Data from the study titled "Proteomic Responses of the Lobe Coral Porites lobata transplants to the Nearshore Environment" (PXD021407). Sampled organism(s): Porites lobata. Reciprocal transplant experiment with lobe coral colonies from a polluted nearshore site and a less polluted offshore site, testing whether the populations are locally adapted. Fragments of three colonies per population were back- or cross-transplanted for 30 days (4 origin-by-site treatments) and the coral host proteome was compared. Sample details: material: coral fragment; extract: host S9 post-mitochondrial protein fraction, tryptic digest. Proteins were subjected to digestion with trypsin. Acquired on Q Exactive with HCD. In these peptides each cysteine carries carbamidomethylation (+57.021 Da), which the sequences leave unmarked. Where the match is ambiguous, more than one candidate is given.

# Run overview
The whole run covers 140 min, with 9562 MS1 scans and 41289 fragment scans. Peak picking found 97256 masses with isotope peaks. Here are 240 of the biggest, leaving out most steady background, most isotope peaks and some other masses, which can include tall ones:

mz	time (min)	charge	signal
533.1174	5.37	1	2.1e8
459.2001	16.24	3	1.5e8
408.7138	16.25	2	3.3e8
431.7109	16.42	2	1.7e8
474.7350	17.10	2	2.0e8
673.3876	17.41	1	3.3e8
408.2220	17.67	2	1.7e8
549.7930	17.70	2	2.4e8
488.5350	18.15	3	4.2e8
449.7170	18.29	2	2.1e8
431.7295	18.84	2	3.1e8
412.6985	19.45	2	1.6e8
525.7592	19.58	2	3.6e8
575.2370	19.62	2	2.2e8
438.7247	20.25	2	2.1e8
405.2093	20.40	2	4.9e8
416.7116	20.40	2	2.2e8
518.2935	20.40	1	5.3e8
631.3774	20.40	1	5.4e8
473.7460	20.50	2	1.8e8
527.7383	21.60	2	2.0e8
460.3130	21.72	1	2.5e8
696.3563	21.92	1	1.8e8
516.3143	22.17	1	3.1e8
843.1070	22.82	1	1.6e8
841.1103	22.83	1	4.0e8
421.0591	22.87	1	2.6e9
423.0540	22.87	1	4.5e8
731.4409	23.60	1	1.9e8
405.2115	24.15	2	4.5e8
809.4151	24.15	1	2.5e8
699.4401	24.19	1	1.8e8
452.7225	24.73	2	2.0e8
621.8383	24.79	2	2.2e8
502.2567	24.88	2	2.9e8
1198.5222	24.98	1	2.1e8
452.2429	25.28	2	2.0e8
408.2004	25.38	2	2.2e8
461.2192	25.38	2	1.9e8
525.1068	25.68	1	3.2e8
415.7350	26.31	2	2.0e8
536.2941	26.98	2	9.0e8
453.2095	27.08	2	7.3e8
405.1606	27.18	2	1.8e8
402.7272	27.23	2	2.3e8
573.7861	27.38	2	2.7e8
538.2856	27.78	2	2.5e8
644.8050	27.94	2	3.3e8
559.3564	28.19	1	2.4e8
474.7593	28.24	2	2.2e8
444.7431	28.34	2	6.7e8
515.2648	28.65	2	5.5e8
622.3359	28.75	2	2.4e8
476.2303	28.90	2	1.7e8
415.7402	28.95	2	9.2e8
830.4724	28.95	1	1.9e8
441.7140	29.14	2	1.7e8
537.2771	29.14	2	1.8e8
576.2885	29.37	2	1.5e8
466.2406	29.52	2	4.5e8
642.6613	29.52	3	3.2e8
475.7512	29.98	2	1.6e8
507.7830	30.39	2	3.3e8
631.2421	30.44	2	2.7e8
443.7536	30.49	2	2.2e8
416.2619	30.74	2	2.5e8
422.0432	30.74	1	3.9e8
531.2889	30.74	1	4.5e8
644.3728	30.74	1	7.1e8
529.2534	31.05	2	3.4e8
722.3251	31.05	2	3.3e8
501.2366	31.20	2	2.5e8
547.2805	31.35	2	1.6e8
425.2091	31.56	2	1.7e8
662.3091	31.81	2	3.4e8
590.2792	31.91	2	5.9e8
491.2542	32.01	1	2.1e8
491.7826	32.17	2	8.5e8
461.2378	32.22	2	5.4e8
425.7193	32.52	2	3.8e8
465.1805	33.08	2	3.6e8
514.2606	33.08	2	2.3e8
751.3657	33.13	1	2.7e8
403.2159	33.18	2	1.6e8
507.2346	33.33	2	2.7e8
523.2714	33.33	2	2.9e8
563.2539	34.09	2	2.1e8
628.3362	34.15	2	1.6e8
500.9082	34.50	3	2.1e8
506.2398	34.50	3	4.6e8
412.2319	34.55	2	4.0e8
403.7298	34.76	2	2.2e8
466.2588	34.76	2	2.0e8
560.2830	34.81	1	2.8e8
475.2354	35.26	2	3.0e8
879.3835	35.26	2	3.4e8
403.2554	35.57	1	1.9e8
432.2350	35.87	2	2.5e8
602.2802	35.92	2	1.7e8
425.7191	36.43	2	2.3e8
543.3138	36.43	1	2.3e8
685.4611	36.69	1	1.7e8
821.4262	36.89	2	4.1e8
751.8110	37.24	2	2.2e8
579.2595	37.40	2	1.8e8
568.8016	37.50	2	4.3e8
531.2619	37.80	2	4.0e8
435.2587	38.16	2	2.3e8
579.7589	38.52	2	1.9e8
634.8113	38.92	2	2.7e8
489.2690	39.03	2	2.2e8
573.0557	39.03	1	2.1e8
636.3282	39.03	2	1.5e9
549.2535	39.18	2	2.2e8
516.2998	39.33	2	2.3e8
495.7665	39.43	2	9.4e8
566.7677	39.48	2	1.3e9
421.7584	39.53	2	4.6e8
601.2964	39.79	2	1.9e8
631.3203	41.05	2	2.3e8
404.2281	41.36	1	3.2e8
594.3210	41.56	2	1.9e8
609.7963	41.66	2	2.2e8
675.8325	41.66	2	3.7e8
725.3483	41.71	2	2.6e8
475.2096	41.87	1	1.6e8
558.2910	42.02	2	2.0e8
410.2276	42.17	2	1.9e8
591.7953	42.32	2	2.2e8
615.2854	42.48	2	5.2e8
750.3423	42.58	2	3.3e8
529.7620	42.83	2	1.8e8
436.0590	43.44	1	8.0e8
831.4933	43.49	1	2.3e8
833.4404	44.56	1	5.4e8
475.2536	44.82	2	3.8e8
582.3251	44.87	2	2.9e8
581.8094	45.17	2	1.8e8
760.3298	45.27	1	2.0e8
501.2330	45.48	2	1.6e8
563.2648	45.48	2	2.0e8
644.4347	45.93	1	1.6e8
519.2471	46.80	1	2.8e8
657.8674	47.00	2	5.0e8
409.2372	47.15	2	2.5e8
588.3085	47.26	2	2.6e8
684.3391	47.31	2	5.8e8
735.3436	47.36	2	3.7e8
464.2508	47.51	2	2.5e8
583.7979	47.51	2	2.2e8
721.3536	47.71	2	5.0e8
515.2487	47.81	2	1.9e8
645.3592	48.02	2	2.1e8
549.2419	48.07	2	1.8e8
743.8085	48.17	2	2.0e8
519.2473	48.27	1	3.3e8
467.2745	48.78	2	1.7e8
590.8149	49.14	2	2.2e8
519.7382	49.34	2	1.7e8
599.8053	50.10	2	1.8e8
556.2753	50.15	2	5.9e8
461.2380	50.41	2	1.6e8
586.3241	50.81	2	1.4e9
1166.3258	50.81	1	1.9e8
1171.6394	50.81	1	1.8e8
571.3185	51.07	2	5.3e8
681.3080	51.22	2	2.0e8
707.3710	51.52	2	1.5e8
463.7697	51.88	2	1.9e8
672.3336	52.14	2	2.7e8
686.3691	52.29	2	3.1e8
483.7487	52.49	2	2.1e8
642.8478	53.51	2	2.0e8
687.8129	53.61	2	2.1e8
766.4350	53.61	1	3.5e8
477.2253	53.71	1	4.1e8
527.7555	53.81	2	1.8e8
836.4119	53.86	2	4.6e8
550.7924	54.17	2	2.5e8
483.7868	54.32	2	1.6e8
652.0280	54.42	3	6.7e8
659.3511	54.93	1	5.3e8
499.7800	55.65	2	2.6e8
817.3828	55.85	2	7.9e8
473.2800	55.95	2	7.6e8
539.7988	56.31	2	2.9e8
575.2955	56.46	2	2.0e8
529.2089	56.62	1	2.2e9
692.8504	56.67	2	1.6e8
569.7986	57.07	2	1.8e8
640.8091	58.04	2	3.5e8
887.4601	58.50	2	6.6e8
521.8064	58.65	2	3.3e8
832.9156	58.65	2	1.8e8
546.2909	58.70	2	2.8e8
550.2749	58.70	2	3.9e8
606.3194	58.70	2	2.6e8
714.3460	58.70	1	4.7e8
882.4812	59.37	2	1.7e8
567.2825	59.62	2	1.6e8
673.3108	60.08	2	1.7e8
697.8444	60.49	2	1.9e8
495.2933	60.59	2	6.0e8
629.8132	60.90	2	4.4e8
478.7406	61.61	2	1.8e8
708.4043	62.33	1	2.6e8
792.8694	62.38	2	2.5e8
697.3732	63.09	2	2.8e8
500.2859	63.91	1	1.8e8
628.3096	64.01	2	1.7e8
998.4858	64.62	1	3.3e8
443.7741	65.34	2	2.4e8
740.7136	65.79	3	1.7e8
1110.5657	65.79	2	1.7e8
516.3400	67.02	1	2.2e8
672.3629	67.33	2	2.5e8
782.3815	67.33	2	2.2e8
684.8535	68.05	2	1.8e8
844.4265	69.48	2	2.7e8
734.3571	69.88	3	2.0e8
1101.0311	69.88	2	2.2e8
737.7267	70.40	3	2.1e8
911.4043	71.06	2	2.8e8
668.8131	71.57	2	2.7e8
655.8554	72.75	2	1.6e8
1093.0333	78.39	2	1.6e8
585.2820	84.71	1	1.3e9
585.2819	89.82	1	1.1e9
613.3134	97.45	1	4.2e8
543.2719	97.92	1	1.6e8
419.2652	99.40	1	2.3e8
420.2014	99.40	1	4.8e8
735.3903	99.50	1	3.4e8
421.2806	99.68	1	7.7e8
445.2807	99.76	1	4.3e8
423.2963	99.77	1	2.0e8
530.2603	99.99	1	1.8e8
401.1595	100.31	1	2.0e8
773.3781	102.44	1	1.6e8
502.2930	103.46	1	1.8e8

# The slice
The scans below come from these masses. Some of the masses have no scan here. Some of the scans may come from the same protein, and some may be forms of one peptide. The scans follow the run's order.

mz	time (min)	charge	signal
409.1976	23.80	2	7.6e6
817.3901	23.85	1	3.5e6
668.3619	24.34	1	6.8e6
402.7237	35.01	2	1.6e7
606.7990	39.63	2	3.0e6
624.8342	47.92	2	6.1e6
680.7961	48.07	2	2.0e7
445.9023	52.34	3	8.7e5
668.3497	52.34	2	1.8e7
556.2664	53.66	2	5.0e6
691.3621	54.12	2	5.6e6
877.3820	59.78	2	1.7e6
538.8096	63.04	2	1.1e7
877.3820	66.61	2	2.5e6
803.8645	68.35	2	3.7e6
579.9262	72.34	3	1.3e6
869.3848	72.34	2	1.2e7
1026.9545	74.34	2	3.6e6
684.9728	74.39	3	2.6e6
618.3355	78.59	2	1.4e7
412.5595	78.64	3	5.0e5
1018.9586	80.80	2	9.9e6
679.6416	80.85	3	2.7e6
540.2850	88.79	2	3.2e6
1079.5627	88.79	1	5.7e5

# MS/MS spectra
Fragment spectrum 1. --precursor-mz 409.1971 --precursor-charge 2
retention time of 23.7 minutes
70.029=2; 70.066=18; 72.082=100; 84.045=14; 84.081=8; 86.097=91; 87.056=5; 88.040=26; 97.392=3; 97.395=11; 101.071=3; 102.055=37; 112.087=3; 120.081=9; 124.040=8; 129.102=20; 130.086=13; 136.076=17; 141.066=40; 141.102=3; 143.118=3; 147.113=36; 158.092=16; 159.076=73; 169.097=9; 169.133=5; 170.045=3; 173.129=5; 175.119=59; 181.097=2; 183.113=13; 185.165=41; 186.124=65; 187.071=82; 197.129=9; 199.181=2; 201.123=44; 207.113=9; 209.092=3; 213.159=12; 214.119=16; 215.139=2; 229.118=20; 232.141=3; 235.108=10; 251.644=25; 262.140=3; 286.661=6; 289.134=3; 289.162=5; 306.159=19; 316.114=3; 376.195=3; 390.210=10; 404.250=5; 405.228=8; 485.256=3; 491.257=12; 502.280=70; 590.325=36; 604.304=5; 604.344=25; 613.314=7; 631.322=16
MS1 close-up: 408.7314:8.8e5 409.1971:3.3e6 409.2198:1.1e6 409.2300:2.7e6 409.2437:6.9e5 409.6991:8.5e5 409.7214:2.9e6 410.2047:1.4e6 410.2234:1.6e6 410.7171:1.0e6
Putative peptide: GEEPVMR (98%)
Ion assignments: immonium V (72.082), b2 (187.071), a2 (159.076), y4 (502.280), y1 (175.119), immonium E (102.055), y4 2+ (251.644), y2 (306.159), immonium P (70.066), y5 (631.322), y1-NH3 (158.092), immonium E-H2O (84.045), PV internal (197.129), y3 (405.228), y5-H2O (613.314), PV-CO internal (169.133), y4-NH3 (485.256), immonium R-NH3 (112.087), b3 (316.114), y2-NH3 (289.134)

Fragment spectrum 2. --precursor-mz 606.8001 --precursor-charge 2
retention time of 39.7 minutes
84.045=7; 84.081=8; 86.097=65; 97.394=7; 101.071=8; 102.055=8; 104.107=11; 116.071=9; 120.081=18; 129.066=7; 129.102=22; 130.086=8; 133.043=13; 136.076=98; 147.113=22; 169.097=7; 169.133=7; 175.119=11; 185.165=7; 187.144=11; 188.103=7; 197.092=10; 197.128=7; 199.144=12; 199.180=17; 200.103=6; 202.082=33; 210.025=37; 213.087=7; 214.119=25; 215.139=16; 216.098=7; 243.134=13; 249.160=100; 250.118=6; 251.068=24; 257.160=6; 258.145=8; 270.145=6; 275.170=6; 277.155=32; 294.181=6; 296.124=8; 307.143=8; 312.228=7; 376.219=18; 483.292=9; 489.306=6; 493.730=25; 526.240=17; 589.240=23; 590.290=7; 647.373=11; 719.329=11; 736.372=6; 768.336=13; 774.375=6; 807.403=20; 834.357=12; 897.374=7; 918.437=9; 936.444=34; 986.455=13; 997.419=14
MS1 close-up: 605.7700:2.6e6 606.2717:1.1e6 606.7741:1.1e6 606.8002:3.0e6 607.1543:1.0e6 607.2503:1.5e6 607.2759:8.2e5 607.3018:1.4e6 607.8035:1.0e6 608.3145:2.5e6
Putative peptide: YLECSALTQK (99%)
Ion assignments: a2 (249.160), immonium Y (136.076), immonium L/I (86.097), y8 (936.444), b2 (277.155), y1 (147.113), y1-H2O (129.102), y7 (807.403), y3 (376.219), LT internal (215.139), LE internal (243.134), immonium C(cam) (133.043), LT-CO internal (187.144), y6 (647.373), y8-H2O (918.437), immonium K-NH3 (84.081), y1-NH3 (130.086), immonium Q (101.071), y2-NH3 (258.145), immonium E (102.055), immonium E-H2O (84.045), LT-H2O internal (197.128), y4 (489.306), y2-H2O (257.160), y2 (275.170)

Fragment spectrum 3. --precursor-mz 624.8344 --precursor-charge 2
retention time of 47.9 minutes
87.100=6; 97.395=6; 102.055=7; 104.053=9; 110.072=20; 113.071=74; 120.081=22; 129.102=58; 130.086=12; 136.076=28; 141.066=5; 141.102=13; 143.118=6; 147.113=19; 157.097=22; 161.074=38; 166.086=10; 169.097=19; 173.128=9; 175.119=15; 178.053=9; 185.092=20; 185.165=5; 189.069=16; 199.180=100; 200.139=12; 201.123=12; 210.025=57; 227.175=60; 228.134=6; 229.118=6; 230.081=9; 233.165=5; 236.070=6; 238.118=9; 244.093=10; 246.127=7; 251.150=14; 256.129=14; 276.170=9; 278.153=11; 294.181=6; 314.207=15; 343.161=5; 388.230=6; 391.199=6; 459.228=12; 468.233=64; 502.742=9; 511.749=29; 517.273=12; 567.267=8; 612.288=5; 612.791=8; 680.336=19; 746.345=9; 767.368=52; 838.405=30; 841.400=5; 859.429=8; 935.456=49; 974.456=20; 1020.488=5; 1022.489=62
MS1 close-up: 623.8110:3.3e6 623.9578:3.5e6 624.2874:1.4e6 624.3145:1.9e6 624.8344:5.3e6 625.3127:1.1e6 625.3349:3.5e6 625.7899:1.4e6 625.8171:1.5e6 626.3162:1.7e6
Putative peptide: LISPASYENVR (99%)
Ion assignments: a2 (199.180), y8 2+ (468.233), y9 (1022.489), b2 (227.175), y6 (767.368), y8 (935.456), y7 (838.405), y9 2+ (511.749), immonium Y (136.076), SP-CO internal (157.097), SP internal (185.092), y5 (680.336), PA internal (169.097), b3 (314.207), y1 (175.119), SPA internal (256.129), PA-CO internal (141.102), IS internal (201.123), y8-H2O 2+ (459.228), y4 (517.273), EN internal (244.093), SPA-H2O internal (238.118), IS-CO internal (173.128), y9-H2O 2+ (502.742), immonium E (102.055), y3 (388.230), ENV internal (343.161)

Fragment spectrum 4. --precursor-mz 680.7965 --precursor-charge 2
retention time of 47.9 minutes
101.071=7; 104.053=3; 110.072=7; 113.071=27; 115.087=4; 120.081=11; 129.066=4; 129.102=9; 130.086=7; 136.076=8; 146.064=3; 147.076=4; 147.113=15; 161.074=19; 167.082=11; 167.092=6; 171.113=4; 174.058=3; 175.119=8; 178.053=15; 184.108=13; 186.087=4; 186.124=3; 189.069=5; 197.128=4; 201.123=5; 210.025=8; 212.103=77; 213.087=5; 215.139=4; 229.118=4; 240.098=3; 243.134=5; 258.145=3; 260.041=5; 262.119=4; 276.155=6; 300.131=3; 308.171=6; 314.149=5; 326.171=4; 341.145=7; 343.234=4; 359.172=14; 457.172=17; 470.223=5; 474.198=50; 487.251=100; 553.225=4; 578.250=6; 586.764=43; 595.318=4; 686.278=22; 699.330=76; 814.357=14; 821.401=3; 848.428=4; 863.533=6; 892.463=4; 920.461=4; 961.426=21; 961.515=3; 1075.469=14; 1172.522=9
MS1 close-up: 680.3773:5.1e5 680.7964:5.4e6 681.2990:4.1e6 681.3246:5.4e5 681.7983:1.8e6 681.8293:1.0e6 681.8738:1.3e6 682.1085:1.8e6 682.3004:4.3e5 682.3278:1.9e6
Putative peptide: GMPNFDPDPNEK (99%)
Ion assignments: y4 (487.251), PN internal (212.103), y6 (699.330), PNFD internal (474.198), y10 2+ (586.764), PNFDPD internal (686.278), y8 (961.426), a2 (161.074), y1 (147.113), y7 (814.357), PNF internal (359.172), y9 (1075.469), PN-CO internal (184.108), immonium F (120.081), y1-H2O (129.102), y10 (1172.522), PNE internal (341.145), y1-NH3 (130.086), y2 (276.155), y10-NH3 2+ (578.250), y4-NH3 (470.223), b2 (189.069), DP internal (213.087), PDPNE internal (553.225), NF internal (262.119), immonium M (104.053), y2-H2O (258.145)

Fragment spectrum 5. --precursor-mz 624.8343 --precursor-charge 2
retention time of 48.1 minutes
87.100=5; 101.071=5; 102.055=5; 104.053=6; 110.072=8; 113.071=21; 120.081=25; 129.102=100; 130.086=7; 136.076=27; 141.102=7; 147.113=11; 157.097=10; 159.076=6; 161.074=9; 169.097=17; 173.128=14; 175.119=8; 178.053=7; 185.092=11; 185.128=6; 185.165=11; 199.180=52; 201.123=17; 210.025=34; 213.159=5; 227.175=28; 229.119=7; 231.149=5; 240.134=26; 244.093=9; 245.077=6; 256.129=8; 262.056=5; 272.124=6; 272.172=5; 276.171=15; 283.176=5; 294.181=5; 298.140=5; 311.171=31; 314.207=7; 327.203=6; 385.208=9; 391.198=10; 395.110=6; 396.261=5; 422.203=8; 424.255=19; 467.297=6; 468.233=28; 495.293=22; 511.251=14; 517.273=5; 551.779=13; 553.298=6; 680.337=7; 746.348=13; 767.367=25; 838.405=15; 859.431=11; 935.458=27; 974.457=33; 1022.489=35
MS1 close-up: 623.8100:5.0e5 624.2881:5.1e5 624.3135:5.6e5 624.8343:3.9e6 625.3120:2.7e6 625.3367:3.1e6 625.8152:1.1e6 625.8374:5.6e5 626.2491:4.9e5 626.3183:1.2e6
Same precursor as scan 3 and at about the same time. Recurring here: scan 3's y1, y4, y5, y6, y7, y8, y8 2+ and y9.
Putative peptide: LISPASYENVR (99%)
Ion assignments: a2 (199.180), y9 (1022.489), y8 2+ (468.233), b2 (227.175), immonium Y (136.076), y8 (935.458), y6 (767.367), y7 (838.405), y1 (175.119), SPA internal (256.129), y5 (680.337), b3 (314.207), y4 (517.273), immonium E (102.055)

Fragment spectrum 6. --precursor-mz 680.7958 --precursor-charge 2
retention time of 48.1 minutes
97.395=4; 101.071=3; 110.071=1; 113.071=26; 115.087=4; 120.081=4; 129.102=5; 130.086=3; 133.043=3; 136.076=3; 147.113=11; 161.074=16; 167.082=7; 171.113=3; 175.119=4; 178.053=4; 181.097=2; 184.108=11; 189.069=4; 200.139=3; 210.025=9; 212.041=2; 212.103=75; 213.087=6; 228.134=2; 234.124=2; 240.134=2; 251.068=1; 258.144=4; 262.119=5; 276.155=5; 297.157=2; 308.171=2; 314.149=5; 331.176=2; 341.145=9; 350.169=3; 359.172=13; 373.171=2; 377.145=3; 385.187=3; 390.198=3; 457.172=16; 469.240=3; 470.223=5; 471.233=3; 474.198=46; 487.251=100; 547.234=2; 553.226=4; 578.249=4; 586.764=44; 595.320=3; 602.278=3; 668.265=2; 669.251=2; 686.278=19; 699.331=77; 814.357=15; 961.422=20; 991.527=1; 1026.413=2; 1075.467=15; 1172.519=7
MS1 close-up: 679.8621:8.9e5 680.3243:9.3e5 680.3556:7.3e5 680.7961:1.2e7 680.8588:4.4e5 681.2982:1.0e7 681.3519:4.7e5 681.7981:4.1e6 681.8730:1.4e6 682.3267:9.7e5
Same precursor as scan 4 and at about the same time. Shared peaks include scan 4's y2, y4, y6, y7, y8, y9, y10 and y10 2+.
Putative peptide: GMPNFDPDPNEK (99%)
Ion assignments: y4 (487.251), y6 (699.331), PN internal (212.103), PNFD internal (474.198), y10 2+ (586.764), y8 (961.422), PNFDPD internal (686.278), a2 (161.074), y7 (814.357), y9 (1075.467), PNF internal (359.172), y1 (147.113), PN-CO internal (184.108), PNE internal (341.145), y10 (1172.519), DP internal (213.087), y4-NH3 (470.223), y1-H2O (129.102), NF internal (262.119), y2 (276.155), immonium F (120.081), PDPNE internal (553.226), y2-H2O (258.144), b2 (189.069), y10-NH3 2+ (578.249), y6 2+ (350.169), y1-NH3 (130.086), y4-H2O (469.240), y5 (602.278), NFD internal (377.145), y3 (390.198), NF-CO internal (234.124), y3-NH3 (373.171), b5 (547.234)

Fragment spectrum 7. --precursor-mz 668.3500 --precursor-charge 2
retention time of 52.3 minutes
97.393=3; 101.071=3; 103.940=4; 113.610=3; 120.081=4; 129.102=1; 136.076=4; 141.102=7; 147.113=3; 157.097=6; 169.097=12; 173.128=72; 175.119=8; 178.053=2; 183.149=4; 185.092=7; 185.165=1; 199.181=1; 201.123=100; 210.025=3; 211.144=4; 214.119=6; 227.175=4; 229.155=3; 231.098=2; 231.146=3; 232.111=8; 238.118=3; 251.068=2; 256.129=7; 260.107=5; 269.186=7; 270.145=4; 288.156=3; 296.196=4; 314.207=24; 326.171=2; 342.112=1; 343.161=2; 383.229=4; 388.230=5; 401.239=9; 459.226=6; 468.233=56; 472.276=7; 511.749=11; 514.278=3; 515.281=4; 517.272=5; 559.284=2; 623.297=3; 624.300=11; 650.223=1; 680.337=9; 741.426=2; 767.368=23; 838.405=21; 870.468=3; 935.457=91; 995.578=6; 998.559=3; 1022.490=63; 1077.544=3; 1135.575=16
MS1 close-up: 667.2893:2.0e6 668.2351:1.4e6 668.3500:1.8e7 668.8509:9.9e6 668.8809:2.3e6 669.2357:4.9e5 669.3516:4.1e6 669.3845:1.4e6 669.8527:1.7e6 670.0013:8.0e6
Against scan 3, the neutral mass is about 87.03 Da heavier. The peaks in common include that scan's y4, y5, y6, y7, y8, y8 2+, y9 and y9 2+. Shifted by that mass: that scan's b2 to 314.207 (b3 here), b3 to 401.239 (b4 here).
Putative peptide: SLISPASYENVR (99%)
Ion assignments: b2 (201.123), y8 (935.457), a2 (173.128), y9 (1022.490), y8 2+ (468.233), b3 (314.207), y6 (767.368), y7 (838.405), y10 (1135.575), PA internal (169.097), y9 2+ (511.749), b4 (401.239), y5 (680.337), y1 (175.119), SP internal (185.092), SPA internal (256.129), PA-CO internal (141.102), SP-CO internal (157.097), y8-H2O 2+ (459.226), NV internal (214.119), y4 (517.272), y3 (388.230), LI internal (227.175), b3-H2O (296.196), immonium Y (136.076), b4-H2O (383.229), SPA-H2O internal (238.118), y10-H2O 2+ (559.284), ENV internal (343.161), LI-CO internal (199.181)

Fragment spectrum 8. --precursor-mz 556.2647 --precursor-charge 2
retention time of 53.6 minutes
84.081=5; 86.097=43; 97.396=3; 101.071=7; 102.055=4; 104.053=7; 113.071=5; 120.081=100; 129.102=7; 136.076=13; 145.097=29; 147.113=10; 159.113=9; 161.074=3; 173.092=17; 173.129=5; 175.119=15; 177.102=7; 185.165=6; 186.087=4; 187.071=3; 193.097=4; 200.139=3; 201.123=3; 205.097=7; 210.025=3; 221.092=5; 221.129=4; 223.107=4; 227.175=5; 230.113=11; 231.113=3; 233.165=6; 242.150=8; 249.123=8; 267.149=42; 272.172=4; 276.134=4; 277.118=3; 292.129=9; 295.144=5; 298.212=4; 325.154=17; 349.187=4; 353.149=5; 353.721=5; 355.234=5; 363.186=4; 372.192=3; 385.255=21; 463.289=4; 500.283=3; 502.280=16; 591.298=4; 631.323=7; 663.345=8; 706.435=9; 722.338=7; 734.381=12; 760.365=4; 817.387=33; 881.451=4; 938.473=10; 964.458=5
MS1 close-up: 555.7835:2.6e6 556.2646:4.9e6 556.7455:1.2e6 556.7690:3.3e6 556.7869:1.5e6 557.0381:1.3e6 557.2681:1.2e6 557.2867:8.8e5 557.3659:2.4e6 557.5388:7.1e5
Relative to scan 1, this peptide measures about 294.14 Da heavier. Recurring here: that scan's y1, y4 and y5.
Putative peptide: FFGEEPVMR (99%)
Ion assignments: immonium F (120.081), a2 (267.149), y7 (817.387), y4 (502.280), y1 (175.119), y5 (631.323), immonium M (104.053), b2 (295.144), y8 (964.458), immonium E (102.055), y6 (760.365)

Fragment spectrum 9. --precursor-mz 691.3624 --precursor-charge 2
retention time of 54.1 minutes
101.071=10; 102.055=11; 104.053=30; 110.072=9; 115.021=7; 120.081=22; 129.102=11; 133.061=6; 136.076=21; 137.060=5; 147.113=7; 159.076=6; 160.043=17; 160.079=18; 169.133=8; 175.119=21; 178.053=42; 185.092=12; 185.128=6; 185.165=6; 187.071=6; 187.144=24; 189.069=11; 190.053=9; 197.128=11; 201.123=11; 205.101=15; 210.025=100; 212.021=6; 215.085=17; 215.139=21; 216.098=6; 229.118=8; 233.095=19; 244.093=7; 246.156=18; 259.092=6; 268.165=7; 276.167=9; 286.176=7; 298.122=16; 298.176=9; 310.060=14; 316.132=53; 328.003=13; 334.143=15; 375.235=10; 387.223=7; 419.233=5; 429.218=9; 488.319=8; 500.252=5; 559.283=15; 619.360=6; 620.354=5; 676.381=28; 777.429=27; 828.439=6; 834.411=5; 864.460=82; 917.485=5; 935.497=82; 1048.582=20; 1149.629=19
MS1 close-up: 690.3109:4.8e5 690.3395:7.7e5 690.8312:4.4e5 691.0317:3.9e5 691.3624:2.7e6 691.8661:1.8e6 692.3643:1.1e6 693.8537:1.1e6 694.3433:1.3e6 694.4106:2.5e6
Putative peptide: MTTLASTGMIVTR (99%)
Ion assignments: y8 (864.460), y9 (935.497), b3-H2O (316.132), immonium M (104.053), y6 (676.381), y7 (777.429), TL-CO internal (187.144), y1 (175.119), TL internal (215.139), y10 (1048.582), b2 (233.095), y11 (1149.629), b2-H2O (215.085), b3 (334.143), a2 (205.101), GM internal (189.069), VT internal (201.123), TL-H2O internal (197.128), y3 (375.235), y2 (276.167), b4-H2O (429.218), y4 (488.319), TLA internal (286.176), TTLA internal (387.223), TLA-H2O internal (268.165), AS internal (159.076), y5 (619.360), LA internal (185.128), y9-H2O (917.485), b5-H2O (500.252)

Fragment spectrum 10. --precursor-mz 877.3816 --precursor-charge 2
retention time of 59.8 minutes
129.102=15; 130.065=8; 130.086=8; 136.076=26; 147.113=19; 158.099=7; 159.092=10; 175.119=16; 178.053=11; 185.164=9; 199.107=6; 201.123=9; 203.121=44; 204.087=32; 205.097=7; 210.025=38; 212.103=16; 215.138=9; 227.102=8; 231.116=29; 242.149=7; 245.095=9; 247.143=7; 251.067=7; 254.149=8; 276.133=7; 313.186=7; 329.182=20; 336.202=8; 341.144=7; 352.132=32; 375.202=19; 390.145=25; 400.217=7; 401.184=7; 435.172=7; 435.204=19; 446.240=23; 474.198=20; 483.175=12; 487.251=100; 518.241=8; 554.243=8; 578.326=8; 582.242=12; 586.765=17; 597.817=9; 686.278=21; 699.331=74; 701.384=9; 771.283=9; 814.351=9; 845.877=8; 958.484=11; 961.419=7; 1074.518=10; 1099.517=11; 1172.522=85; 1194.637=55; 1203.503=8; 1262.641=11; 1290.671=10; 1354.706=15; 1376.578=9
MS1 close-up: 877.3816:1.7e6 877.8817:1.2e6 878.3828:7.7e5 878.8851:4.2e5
Against scan 4, this peptide measures about 393.17 Da heavier. Recurring here: that scan's y1, y4, y6, y7, y8, y10 and y10 2+. Moved by the same mass: that scan's b2 to 582.242 (b5 here).
Putative peptide: MVFGM(ox)PNFDPDPNEK (99%)
Ion assignments: y4 (487.251), y10 (1172.522), y6 (699.331), a2 (203.121), FGM(ox) internal (352.132), b2 (231.116), PNFDPD internal (686.278), PNFD internal (474.198), y1 (147.113), b4 (435.204), y10 2+ (586.765), y1-H2O (129.102), b5 (582.242), y12 (1376.578), y7 (814.351), a5 (554.243), b5-CH4SO (518.241), y1-NH3 (130.086), y8 (961.419), PNE internal (341.144)

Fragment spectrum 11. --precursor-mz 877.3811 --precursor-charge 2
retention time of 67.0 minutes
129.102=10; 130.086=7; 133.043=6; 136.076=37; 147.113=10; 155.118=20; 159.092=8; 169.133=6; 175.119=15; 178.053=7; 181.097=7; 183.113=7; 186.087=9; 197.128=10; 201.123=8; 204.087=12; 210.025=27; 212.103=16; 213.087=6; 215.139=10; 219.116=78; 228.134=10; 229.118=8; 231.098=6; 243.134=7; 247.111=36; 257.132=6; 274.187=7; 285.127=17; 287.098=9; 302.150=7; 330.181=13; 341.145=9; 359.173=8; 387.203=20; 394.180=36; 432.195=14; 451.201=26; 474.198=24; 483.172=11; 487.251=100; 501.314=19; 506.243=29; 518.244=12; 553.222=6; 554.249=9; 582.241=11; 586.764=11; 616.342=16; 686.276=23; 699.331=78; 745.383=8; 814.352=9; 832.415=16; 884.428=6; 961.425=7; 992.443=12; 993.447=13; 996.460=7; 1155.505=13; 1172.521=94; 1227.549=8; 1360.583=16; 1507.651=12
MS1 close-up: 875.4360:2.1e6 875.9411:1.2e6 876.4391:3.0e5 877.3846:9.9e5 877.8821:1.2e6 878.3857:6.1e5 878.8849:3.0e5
The same precursor as scan 10, but 7 min later. A modification may sit on another residue here, which would move the fragments between the two sites. The peaks in common include that scan's b5, y1, y4, y6, y7, y8, y10 and y10 2+.
Putative peptide: M(ox)VFGMPNFDPDPNEK (99%)
Ion assignments: y4 (487.251), y10 (1172.521), y6 (699.331), a2 (219.116), b3 (394.180), b2 (247.111), b4 (451.201), PNFD internal (474.198), PNFDPD internal (686.276), b4-CH4SO (387.203), y12 (1360.583), PN internal (212.103), y10-NH3 (1155.505), b3-CH4SO (330.181), y13 (1507.651), b5-CH4SO (518.244), b5 (582.241), y10 2+ (586.764), y1 (147.113), y1-H2O (129.102), a5 (554.249), PNE internal (341.145), y7 (814.352), PNF internal (359.173), b2-CH4SO (183.113), y8 (961.425), y1-NH3 (130.086), DP internal (213.087), PDPNE internal (553.222)

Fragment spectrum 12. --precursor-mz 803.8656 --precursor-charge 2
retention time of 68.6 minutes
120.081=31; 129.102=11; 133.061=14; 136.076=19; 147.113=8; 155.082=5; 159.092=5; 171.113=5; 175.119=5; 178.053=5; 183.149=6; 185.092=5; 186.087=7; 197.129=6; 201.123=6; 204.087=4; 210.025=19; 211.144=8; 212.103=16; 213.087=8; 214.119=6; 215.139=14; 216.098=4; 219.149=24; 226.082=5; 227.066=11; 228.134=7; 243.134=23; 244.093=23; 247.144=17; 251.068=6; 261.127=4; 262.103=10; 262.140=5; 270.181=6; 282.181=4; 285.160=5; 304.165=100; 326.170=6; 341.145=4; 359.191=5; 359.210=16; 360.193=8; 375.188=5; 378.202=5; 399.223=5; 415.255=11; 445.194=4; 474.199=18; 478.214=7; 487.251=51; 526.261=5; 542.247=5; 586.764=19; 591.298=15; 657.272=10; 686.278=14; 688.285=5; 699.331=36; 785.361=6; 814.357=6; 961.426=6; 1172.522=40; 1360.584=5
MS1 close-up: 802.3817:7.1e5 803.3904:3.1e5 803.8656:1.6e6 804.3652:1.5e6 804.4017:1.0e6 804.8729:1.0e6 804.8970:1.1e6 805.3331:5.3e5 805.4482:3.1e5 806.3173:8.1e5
Relative to scan 4, this peptide measures about 246.14 Da heavier. Shared peaks include that scan's y1, y4, y6, y7, y8, y10 and y10 2+.
Putative peptide: VFGMPNFDPDPNEK (99%)
Ion assignments: b3 (304.165), y4 (487.251), y10 (1172.522), y6 (699.331), immonium F (120.081), a2 (219.149), NE internal (244.093), y10 2+ (586.764), PNFD internal (474.199), b2 (247.144), PN internal (212.103), PNFDPD internal (686.278), y1-H2O (129.102), DP internal (213.087), y1 (147.113), y8 (961.426), y7 (814.357), NE-H2O internal (226.082), DP-CO internal (185.092), y12 (1360.584), NE-CO internal (216.098), PNE internal (341.145)

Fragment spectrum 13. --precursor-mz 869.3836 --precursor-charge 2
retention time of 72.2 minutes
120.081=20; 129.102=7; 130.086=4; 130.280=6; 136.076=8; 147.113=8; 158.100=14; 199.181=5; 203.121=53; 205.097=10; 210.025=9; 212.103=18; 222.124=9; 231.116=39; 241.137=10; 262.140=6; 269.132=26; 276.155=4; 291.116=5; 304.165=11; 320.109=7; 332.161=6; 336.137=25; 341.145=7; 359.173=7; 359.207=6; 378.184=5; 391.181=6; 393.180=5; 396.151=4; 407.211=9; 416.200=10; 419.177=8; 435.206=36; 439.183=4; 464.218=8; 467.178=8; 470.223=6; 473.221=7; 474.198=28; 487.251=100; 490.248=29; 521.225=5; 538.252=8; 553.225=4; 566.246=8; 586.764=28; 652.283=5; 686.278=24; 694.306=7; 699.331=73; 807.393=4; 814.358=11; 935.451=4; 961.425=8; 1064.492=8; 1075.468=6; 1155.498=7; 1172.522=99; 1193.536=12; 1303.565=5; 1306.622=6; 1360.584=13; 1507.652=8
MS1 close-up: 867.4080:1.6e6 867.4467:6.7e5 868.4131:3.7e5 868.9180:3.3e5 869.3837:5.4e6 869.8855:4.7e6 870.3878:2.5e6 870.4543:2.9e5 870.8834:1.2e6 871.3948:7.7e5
Against scan 11, the neutral mass is about 15.99 Da lighter. Shared peaks include that scan's y4, y6, y7, y8, y10, y10 2+, y12 and y13. Moved by the same mass: that scan's b2 to 231.116, b3 to 378.184, b4 to 435.206, b5 to 566.246.
Putative peptide: MVFGMPNFDPDPNEK (99%)
Ion assignments: y4 (487.251), y10 (1172.522), y6 (699.331), a2 (203.121), b2 (231.116), b4 (435.206), PNFD internal (474.198), y10 2+ (586.764), FGM internal (336.137), PNFDPD internal (686.278), immonium F (120.081), PN internal (212.103), y12 (1360.584), VFG internal (304.165), y7 (814.358), FG internal (205.097), a4 (407.211), y8 (961.425), a5 (538.252), y1 (147.113), y13 (1507.652), b5 (566.246), y10-NH3 (1155.498), PNE internal (341.145), PNF internal (359.173), y1-H2O (129.102), y9 (1075.468), y4-NH3 (470.223), b3 (378.184), y11 (1303.565), y11 2+ (652.283), PDPNE internal (553.225), y1-NH3 (130.086), y2 (276.155)

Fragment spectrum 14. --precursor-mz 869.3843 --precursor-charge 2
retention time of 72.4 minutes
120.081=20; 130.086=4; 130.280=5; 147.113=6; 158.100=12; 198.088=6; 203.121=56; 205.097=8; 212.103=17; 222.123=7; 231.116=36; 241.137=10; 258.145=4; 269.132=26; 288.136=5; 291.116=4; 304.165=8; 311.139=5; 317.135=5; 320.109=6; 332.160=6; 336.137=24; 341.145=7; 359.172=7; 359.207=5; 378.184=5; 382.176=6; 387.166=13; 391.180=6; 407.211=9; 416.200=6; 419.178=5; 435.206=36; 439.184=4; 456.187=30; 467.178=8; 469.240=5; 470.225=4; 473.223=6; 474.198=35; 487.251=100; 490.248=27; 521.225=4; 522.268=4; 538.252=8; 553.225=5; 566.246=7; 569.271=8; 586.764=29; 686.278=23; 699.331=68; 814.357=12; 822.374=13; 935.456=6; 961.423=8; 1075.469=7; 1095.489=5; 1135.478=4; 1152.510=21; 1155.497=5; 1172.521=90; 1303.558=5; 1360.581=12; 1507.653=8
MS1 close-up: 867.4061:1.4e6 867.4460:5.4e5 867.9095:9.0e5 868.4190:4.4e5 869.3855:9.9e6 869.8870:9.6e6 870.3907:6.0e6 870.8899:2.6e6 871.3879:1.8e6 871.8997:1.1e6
The same precursor as scan 13 and at about the same time. Recurring here: that scan's y7, y8, y9, y10, y10 2+, y11, y12 and y13.
Putative peptide: MVFGMPNFDPDPNEK (99%)
Ion assignments: y4 (487.251), y10 (1172.521), y6 (699.331), a2 (203.121), b4 (435.206), b2 (231.116), PNFD internal (474.198), y10 2+ (586.764), FGM internal (336.137), PNFDPD internal (686.278), immonium F (120.081), PN internal (212.103), y12 (1360.581), y7 (814.357), a4 (407.211), FG internal (205.097), y8 (961.423), VFG internal (304.165), a5 (538.252), y13 (1507.653), PNE internal (341.145), b5 (566.246), y9 (1075.469), PNF internal (359.172), y1 (147.113), y11 (1303.558), b3 (378.184), y10-NH3 (1155.497), PDPNE internal (553.225), y4-H2O (469.240), y4-NH3 (470.225), y2-H2O (258.145), y1-NH3 (130.086)

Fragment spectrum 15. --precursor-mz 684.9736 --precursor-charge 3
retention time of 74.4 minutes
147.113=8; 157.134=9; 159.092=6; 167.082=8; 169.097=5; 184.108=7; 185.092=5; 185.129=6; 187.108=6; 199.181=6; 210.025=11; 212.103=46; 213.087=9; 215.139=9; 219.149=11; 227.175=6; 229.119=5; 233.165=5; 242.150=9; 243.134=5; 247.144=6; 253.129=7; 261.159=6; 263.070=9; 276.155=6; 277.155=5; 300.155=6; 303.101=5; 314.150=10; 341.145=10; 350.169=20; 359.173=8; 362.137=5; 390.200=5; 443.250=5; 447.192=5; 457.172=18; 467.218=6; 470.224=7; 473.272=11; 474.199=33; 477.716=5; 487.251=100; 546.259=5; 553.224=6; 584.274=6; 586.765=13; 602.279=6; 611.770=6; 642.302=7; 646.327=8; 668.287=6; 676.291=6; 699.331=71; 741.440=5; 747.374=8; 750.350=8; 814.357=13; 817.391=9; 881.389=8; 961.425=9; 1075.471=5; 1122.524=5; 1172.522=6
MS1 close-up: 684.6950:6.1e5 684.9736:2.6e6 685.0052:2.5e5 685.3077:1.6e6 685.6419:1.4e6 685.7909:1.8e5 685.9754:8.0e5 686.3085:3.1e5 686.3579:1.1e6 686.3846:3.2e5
Against scan 10, the neutral mass is about 299.15 Da heavier. Recurring here: that scan's y1, y4, y6, y7, y8, y10 and y10 2+. Shifted by that mass: that scan's b5 to 881.389 (b8 here).
Putative peptide: ALDM(ox)VFGMPNFDPDPNEK (99%)
Ion assignments: y4 (487.251), y6 (699.331), PN internal (212.103), PNFD internal (474.199), y6 2+ (350.169), y7 (814.357), y10 2+ (586.765), VF-CO internal (219.149), PNE internal (341.145), DM(ox) internal (263.070), DP internal (213.087), a2 (157.134), y8 (961.425), b8-CH4SO (817.391), b8 (881.389), y1 (147.113), b7 (750.350), PNF internal (359.173), PN-CO internal (184.108), y4-NH3 (470.224), b3 (300.155), b2 (185.129), y2 (276.155), y5 (602.279), VF internal (247.144), y10 (1172.522), PDPNE internal (553.224), DP-CO internal (185.092), y9 (1075.471), DM(ox)V internal (362.137), b4 (447.192), y3 (390.200), b5 (546.259), LD internal (229.119)

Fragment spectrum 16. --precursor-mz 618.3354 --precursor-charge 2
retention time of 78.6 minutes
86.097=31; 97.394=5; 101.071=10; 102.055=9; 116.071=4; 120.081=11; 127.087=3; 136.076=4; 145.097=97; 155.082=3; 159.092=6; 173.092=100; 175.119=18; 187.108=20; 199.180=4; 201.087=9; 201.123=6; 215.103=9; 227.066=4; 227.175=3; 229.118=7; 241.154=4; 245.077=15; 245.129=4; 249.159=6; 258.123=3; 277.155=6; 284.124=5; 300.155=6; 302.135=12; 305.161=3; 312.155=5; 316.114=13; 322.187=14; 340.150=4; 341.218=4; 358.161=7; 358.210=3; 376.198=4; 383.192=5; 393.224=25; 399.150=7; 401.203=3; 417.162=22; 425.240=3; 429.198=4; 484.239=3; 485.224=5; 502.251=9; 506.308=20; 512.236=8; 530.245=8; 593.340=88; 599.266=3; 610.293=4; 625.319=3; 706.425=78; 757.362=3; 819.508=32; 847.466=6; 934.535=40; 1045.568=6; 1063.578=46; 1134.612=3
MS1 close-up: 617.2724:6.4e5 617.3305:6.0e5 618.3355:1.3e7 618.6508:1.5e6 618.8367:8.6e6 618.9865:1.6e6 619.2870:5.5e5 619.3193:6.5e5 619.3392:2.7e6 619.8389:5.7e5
Putative peptide: TAEDLLSIAFR (99%)
Ion assignments: b2 (173.092), a2 (145.097), y5 (593.340), y6 (706.425), y9 (1063.578), y8 (934.535), y7 (819.508), immonium L/I (86.097), y3 (393.224), b4 (417.162), y4 (506.308), y1 (175.119), ED internal (245.077), y2 (322.187), AED internal (316.114), b3 (302.135), immonium F (120.081), immonium E (102.055), a5 (502.251), AE internal (201.087), b5 (530.245), b5-H2O (512.236), EDL internal (358.161), b4-H2O (399.150), DL internal (229.118), LS internal (201.123), y9-H2O (1045.568), b3-H2O (284.124), LL-CO internal (199.180), ED-H2O internal (227.066), EDL-H2O internal (340.150), AEDL internal (429.198), y3-NH3 (376.198), b2-H2O (155.082), b6-H2O (625.319), y10 (1134.612), y2-NH3 (305.161), LL internal (227.175)

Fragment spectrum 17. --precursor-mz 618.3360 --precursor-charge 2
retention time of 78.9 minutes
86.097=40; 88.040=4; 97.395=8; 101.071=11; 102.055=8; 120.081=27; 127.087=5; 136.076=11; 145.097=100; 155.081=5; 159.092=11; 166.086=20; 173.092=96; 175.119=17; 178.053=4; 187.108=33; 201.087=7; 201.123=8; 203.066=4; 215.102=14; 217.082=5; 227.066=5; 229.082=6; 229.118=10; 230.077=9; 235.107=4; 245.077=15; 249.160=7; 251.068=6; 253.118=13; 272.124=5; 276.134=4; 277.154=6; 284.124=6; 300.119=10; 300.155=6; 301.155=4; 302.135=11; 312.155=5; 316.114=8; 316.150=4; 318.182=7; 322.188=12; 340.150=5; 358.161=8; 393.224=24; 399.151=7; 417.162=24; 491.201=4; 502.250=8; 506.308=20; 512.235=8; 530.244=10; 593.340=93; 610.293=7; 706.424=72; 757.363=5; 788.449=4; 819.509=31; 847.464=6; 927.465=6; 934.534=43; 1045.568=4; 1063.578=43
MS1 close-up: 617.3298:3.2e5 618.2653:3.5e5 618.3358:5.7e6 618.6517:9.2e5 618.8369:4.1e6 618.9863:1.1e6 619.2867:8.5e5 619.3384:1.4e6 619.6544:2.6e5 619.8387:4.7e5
The same precursor as scan 16 and at about the same time. The peaks in common include scan 16's y2, y3, y4, y5, y6, y7, y8 and y9.
Putative peptide: TAEDLLSIAFR (99%)
Ion assignments: a2 (145.097), b2 (173.092), y5 (593.340), y6 (706.424), y9 (1063.578), y8 (934.534), immonium L/I (86.097), y7 (819.509), immonium F (120.081), b4 (417.162), y3 (393.224), y4 (506.308), y1 (175.119), ED internal (245.077), y2 (322.188), b3 (302.135), DL internal (229.118), b5 (530.244), LS internal (201.123), b5-H2O (512.235), immonium E (102.055), AED internal (316.114), a5 (502.250), EDL internal (358.161), AE internal (201.087), b4-H2O (399.151), b3-H2O (284.124), b2-H2O (155.081), ED-H2O internal (227.066), ED-CO internal (217.082), EDL-H2O internal (340.150), y9-H2O (1045.568), immonium D (88.040)

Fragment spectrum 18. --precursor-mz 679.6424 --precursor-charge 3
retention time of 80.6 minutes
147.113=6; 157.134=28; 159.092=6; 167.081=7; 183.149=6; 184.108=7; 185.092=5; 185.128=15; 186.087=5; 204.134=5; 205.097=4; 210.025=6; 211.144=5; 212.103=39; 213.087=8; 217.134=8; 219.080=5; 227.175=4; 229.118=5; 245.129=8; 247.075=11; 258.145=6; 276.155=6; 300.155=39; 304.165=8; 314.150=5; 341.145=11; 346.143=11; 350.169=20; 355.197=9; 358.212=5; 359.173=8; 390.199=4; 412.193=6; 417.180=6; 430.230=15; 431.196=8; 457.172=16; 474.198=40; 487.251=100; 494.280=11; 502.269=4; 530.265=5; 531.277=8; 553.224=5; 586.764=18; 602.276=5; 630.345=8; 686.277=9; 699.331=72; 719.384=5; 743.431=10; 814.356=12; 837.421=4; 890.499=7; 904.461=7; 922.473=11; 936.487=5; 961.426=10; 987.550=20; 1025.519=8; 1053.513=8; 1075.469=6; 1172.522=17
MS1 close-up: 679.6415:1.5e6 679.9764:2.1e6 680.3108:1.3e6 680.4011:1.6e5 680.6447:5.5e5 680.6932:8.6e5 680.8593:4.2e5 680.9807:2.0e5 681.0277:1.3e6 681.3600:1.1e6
Relative to scan 15, this peptide measures about 15.99 Da lighter. The peaks in common include that scan's y5, y6, y6 2+, y7, y8, y9, y10 and y10 2+. Moved by the same mass: that scan's b4 to 431.196, b5 to 530.265.
Putative peptide: ALDMVFGMPNFDPDPNEK (99%)
Ion assignments: y4 (487.251), y6 (699.331), PNFD internal (474.198), b3 (300.155), PN internal (212.103), a2 (157.134), y6 2+ (350.169), y10 2+ (586.764), y10 (1172.522), b2 (185.128), y7 (814.356), DMV internal (346.143), DM internal (247.075), PNE internal (341.145), y8 (961.426), PNFDPD internal (686.277), PNF internal (359.173), DP internal (213.087), VFG internal (304.165), b4 (431.196), PN-CO internal (184.108), y1 (147.113), y9 (1075.469), y2 (276.155), y2-H2O (258.145), DM-CO internal (219.080), y5 (602.276), PDPNE internal (553.224), DP-CO internal (185.092), LD internal (229.118), b5 (530.265), a5 (502.269), FG internal (205.097), y3 (390.199)

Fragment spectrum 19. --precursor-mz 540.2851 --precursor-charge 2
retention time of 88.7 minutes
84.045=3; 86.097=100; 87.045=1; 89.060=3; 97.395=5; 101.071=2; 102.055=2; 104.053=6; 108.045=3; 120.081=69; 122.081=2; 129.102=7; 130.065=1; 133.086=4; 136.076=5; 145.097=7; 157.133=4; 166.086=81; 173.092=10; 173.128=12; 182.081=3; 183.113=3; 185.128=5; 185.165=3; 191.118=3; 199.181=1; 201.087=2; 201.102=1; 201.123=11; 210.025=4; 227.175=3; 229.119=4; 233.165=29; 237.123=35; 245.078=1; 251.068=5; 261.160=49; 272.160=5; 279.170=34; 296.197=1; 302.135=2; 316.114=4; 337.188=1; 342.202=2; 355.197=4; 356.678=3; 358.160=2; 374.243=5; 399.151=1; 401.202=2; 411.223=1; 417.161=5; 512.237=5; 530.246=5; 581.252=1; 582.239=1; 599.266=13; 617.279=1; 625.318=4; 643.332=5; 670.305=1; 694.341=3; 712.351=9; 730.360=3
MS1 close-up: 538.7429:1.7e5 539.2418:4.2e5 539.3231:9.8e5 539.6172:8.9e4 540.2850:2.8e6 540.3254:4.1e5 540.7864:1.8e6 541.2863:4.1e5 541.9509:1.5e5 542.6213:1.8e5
Against scan 16, this peptide measures about 156.10 Da lighter. The peaks in common include scan 16's b2, b3, b4 and b5. Moved by the same mass: scan 16's y2 to 166.086 (y1 here), y3 to 237.123 (y2 here).
Putative peptide: TAEDLLSIAF (99%)
Ion assignments: immonium L/I (86.097), y1 (166.086), immonium F (120.081), y2 (237.123), LS-CO internal (173.128), LS internal (201.123), b2 (173.092), b7-H2O (712.351), a2 (145.097), b5 (530.246), SIA internal (272.160), b6 (643.332), b4 (417.161), IA internal (185.128), b5-H2O (512.237), DL internal (229.119), AED internal (316.114), IA-CO internal (157.133), b6-H2O (625.318), LL internal (227.175), b7 (730.360), LS-H2O internal (183.113), immonium E-H2O (84.045), immonium E (102.055), EDL internal (358.160), DLL internal (342.202), b3 (302.135), AE internal (201.087), LL-CO internal (199.181), b4-H2O (399.151), ED internal (245.078)

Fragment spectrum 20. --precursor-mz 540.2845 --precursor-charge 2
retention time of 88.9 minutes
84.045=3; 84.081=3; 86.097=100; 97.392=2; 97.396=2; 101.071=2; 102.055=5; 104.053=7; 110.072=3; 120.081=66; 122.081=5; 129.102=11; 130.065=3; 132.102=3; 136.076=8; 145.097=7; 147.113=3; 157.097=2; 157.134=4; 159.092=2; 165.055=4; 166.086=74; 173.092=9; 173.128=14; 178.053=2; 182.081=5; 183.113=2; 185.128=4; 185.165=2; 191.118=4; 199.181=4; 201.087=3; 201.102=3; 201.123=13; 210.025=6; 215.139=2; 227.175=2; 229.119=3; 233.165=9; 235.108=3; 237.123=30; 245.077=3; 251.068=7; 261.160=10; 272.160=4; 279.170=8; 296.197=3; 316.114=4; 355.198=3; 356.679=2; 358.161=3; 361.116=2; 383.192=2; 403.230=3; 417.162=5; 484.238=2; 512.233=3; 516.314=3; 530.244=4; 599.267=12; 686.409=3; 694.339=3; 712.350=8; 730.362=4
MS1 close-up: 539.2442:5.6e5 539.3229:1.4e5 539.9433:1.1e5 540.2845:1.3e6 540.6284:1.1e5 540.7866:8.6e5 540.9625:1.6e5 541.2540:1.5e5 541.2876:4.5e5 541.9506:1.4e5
The same precursor as scan 19 and at about the same time. The peaks in common include that scan's b2, b4, b5, b7, y1 and y2.
Putative peptide: TAEDLLSIAF (99%)
Ion assignments: immonium L/I (86.097), y1 (166.086), immonium F (120.081), y2 (237.123), LS-CO internal (173.128), LS internal (201.123), b2 (173.092), b7-H2O (712.350), a2 (145.097), b4 (417.162), immonium E (102.055), IA-CO internal (157.134), IA internal (185.128), SIA internal (272.160), LL-CO internal (199.181), b5 (530.244), AED internal (316.114), b7 (730.362), immonium E-H2O (84.045), DL internal (229.119), b5-H2O (512.233), AE internal (201.087), EDL internal (358.161), ED internal (245.077), LL internal (227.175), LS-H2O internal (183.113)

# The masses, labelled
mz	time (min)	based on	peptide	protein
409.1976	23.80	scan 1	GEEPVMR	EF-hand domain-containing protein (A0ABN8PLS8)
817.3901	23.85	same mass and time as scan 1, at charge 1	GEEPVMR	EF-hand domain-containing protein (A0ABN8PLS8)
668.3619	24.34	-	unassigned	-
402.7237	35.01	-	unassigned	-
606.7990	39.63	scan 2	YLECSALTQK	Ras-related C3 botulinum toxin substrate 1 (A0ABN8MXS1)
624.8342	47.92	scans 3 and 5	LISPASYENVR	Ras-related C3 botulinum toxin substrate 1 (A0ABN8MXS1)
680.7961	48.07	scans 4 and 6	GMPNFDPDPNEK	EF-hand domain-containing protein (A0ABN8PLS8)
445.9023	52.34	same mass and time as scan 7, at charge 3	SLISPASYENVR	Ras-related C3 botulinum toxin substrate 1 (A0ABN8MXS1)
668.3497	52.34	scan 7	SLISPASYENVR	Ras-related C3 botulinum toxin substrate 1 (A0ABN8MXS1)
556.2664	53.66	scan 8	FFGEEPVMR	EF-hand domain-containing protein (A0ABN8PLS8)
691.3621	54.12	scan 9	MTTLASTGMIVTR	EF-hand domain-containing protein (A0ABN8PLS8)
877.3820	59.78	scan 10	MVFGM(ox)PNFDPDPNEK	EF-hand domain-containing protein (A0ABN8PLS8)
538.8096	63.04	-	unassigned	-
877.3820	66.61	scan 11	M(ox)VFGMPNFDPDPNEK	EF-hand domain-containing protein (A0ABN8PLS8)
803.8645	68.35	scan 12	VFGMPNFDPDPNEK	EF-hand domain-containing protein (A0ABN8PLS8)
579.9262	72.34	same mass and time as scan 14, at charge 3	MVFGMPNFDPDPNEK	EF-hand domain-containing protein (A0ABN8PLS8)
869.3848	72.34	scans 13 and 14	MVFGMPNFDPDPNEK	EF-hand domain-containing protein (A0ABN8PLS8)
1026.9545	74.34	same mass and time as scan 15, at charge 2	ALDM(ox)VFGMPNFDPDPNEK	EF-hand domain-containing protein (A0ABN8PLS8)
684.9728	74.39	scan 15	ALDM(ox)VFGMPNFDPDPNEK	EF-hand domain-containing protein (A0ABN8PLS8)
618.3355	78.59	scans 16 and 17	TAEDLLSIAFR	EF-hand domain-containing protein (A0ABN8PLS8)
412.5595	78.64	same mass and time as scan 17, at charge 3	TAEDLLSIAFR	EF-hand domain-containing protein (A0ABN8PLS8)
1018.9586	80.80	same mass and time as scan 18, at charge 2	ALDMVFGMPNFDPDPNEK	EF-hand domain-containing protein (A0ABN8PLS8)
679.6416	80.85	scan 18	ALDMVFGMPNFDPDPNEK	EF-hand domain-containing protein (A0ABN8PLS8)
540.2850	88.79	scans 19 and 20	TAEDLLSIAF	EF-hand domain-containing protein (A0ABN8PLS8)
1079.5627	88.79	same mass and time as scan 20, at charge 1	TAEDLLSIAF	EF-hand domain-containing protein (A0ABN8PLS8)

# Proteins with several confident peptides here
- Scans 1, 4, 6, 8, 9, 10, 11, 12, 13, 14, 15, 16, 17, 18, 19 and 20: 9 peptides of EF-hand domain-containing protein (PLOB_00045306, A0ABN8PLS8). These scans cover residues 899-916, 923-944 and 1097-1107 of its 1122 residues.
- Scans 2, 3, 5 and 7: 3 peptides of Ras-related C3 botulinum toxin substrate 1 (PLOB_00035457, A0ABN8MXS1). These scans cover residues 83-94 and 154-163 of its 193 residues.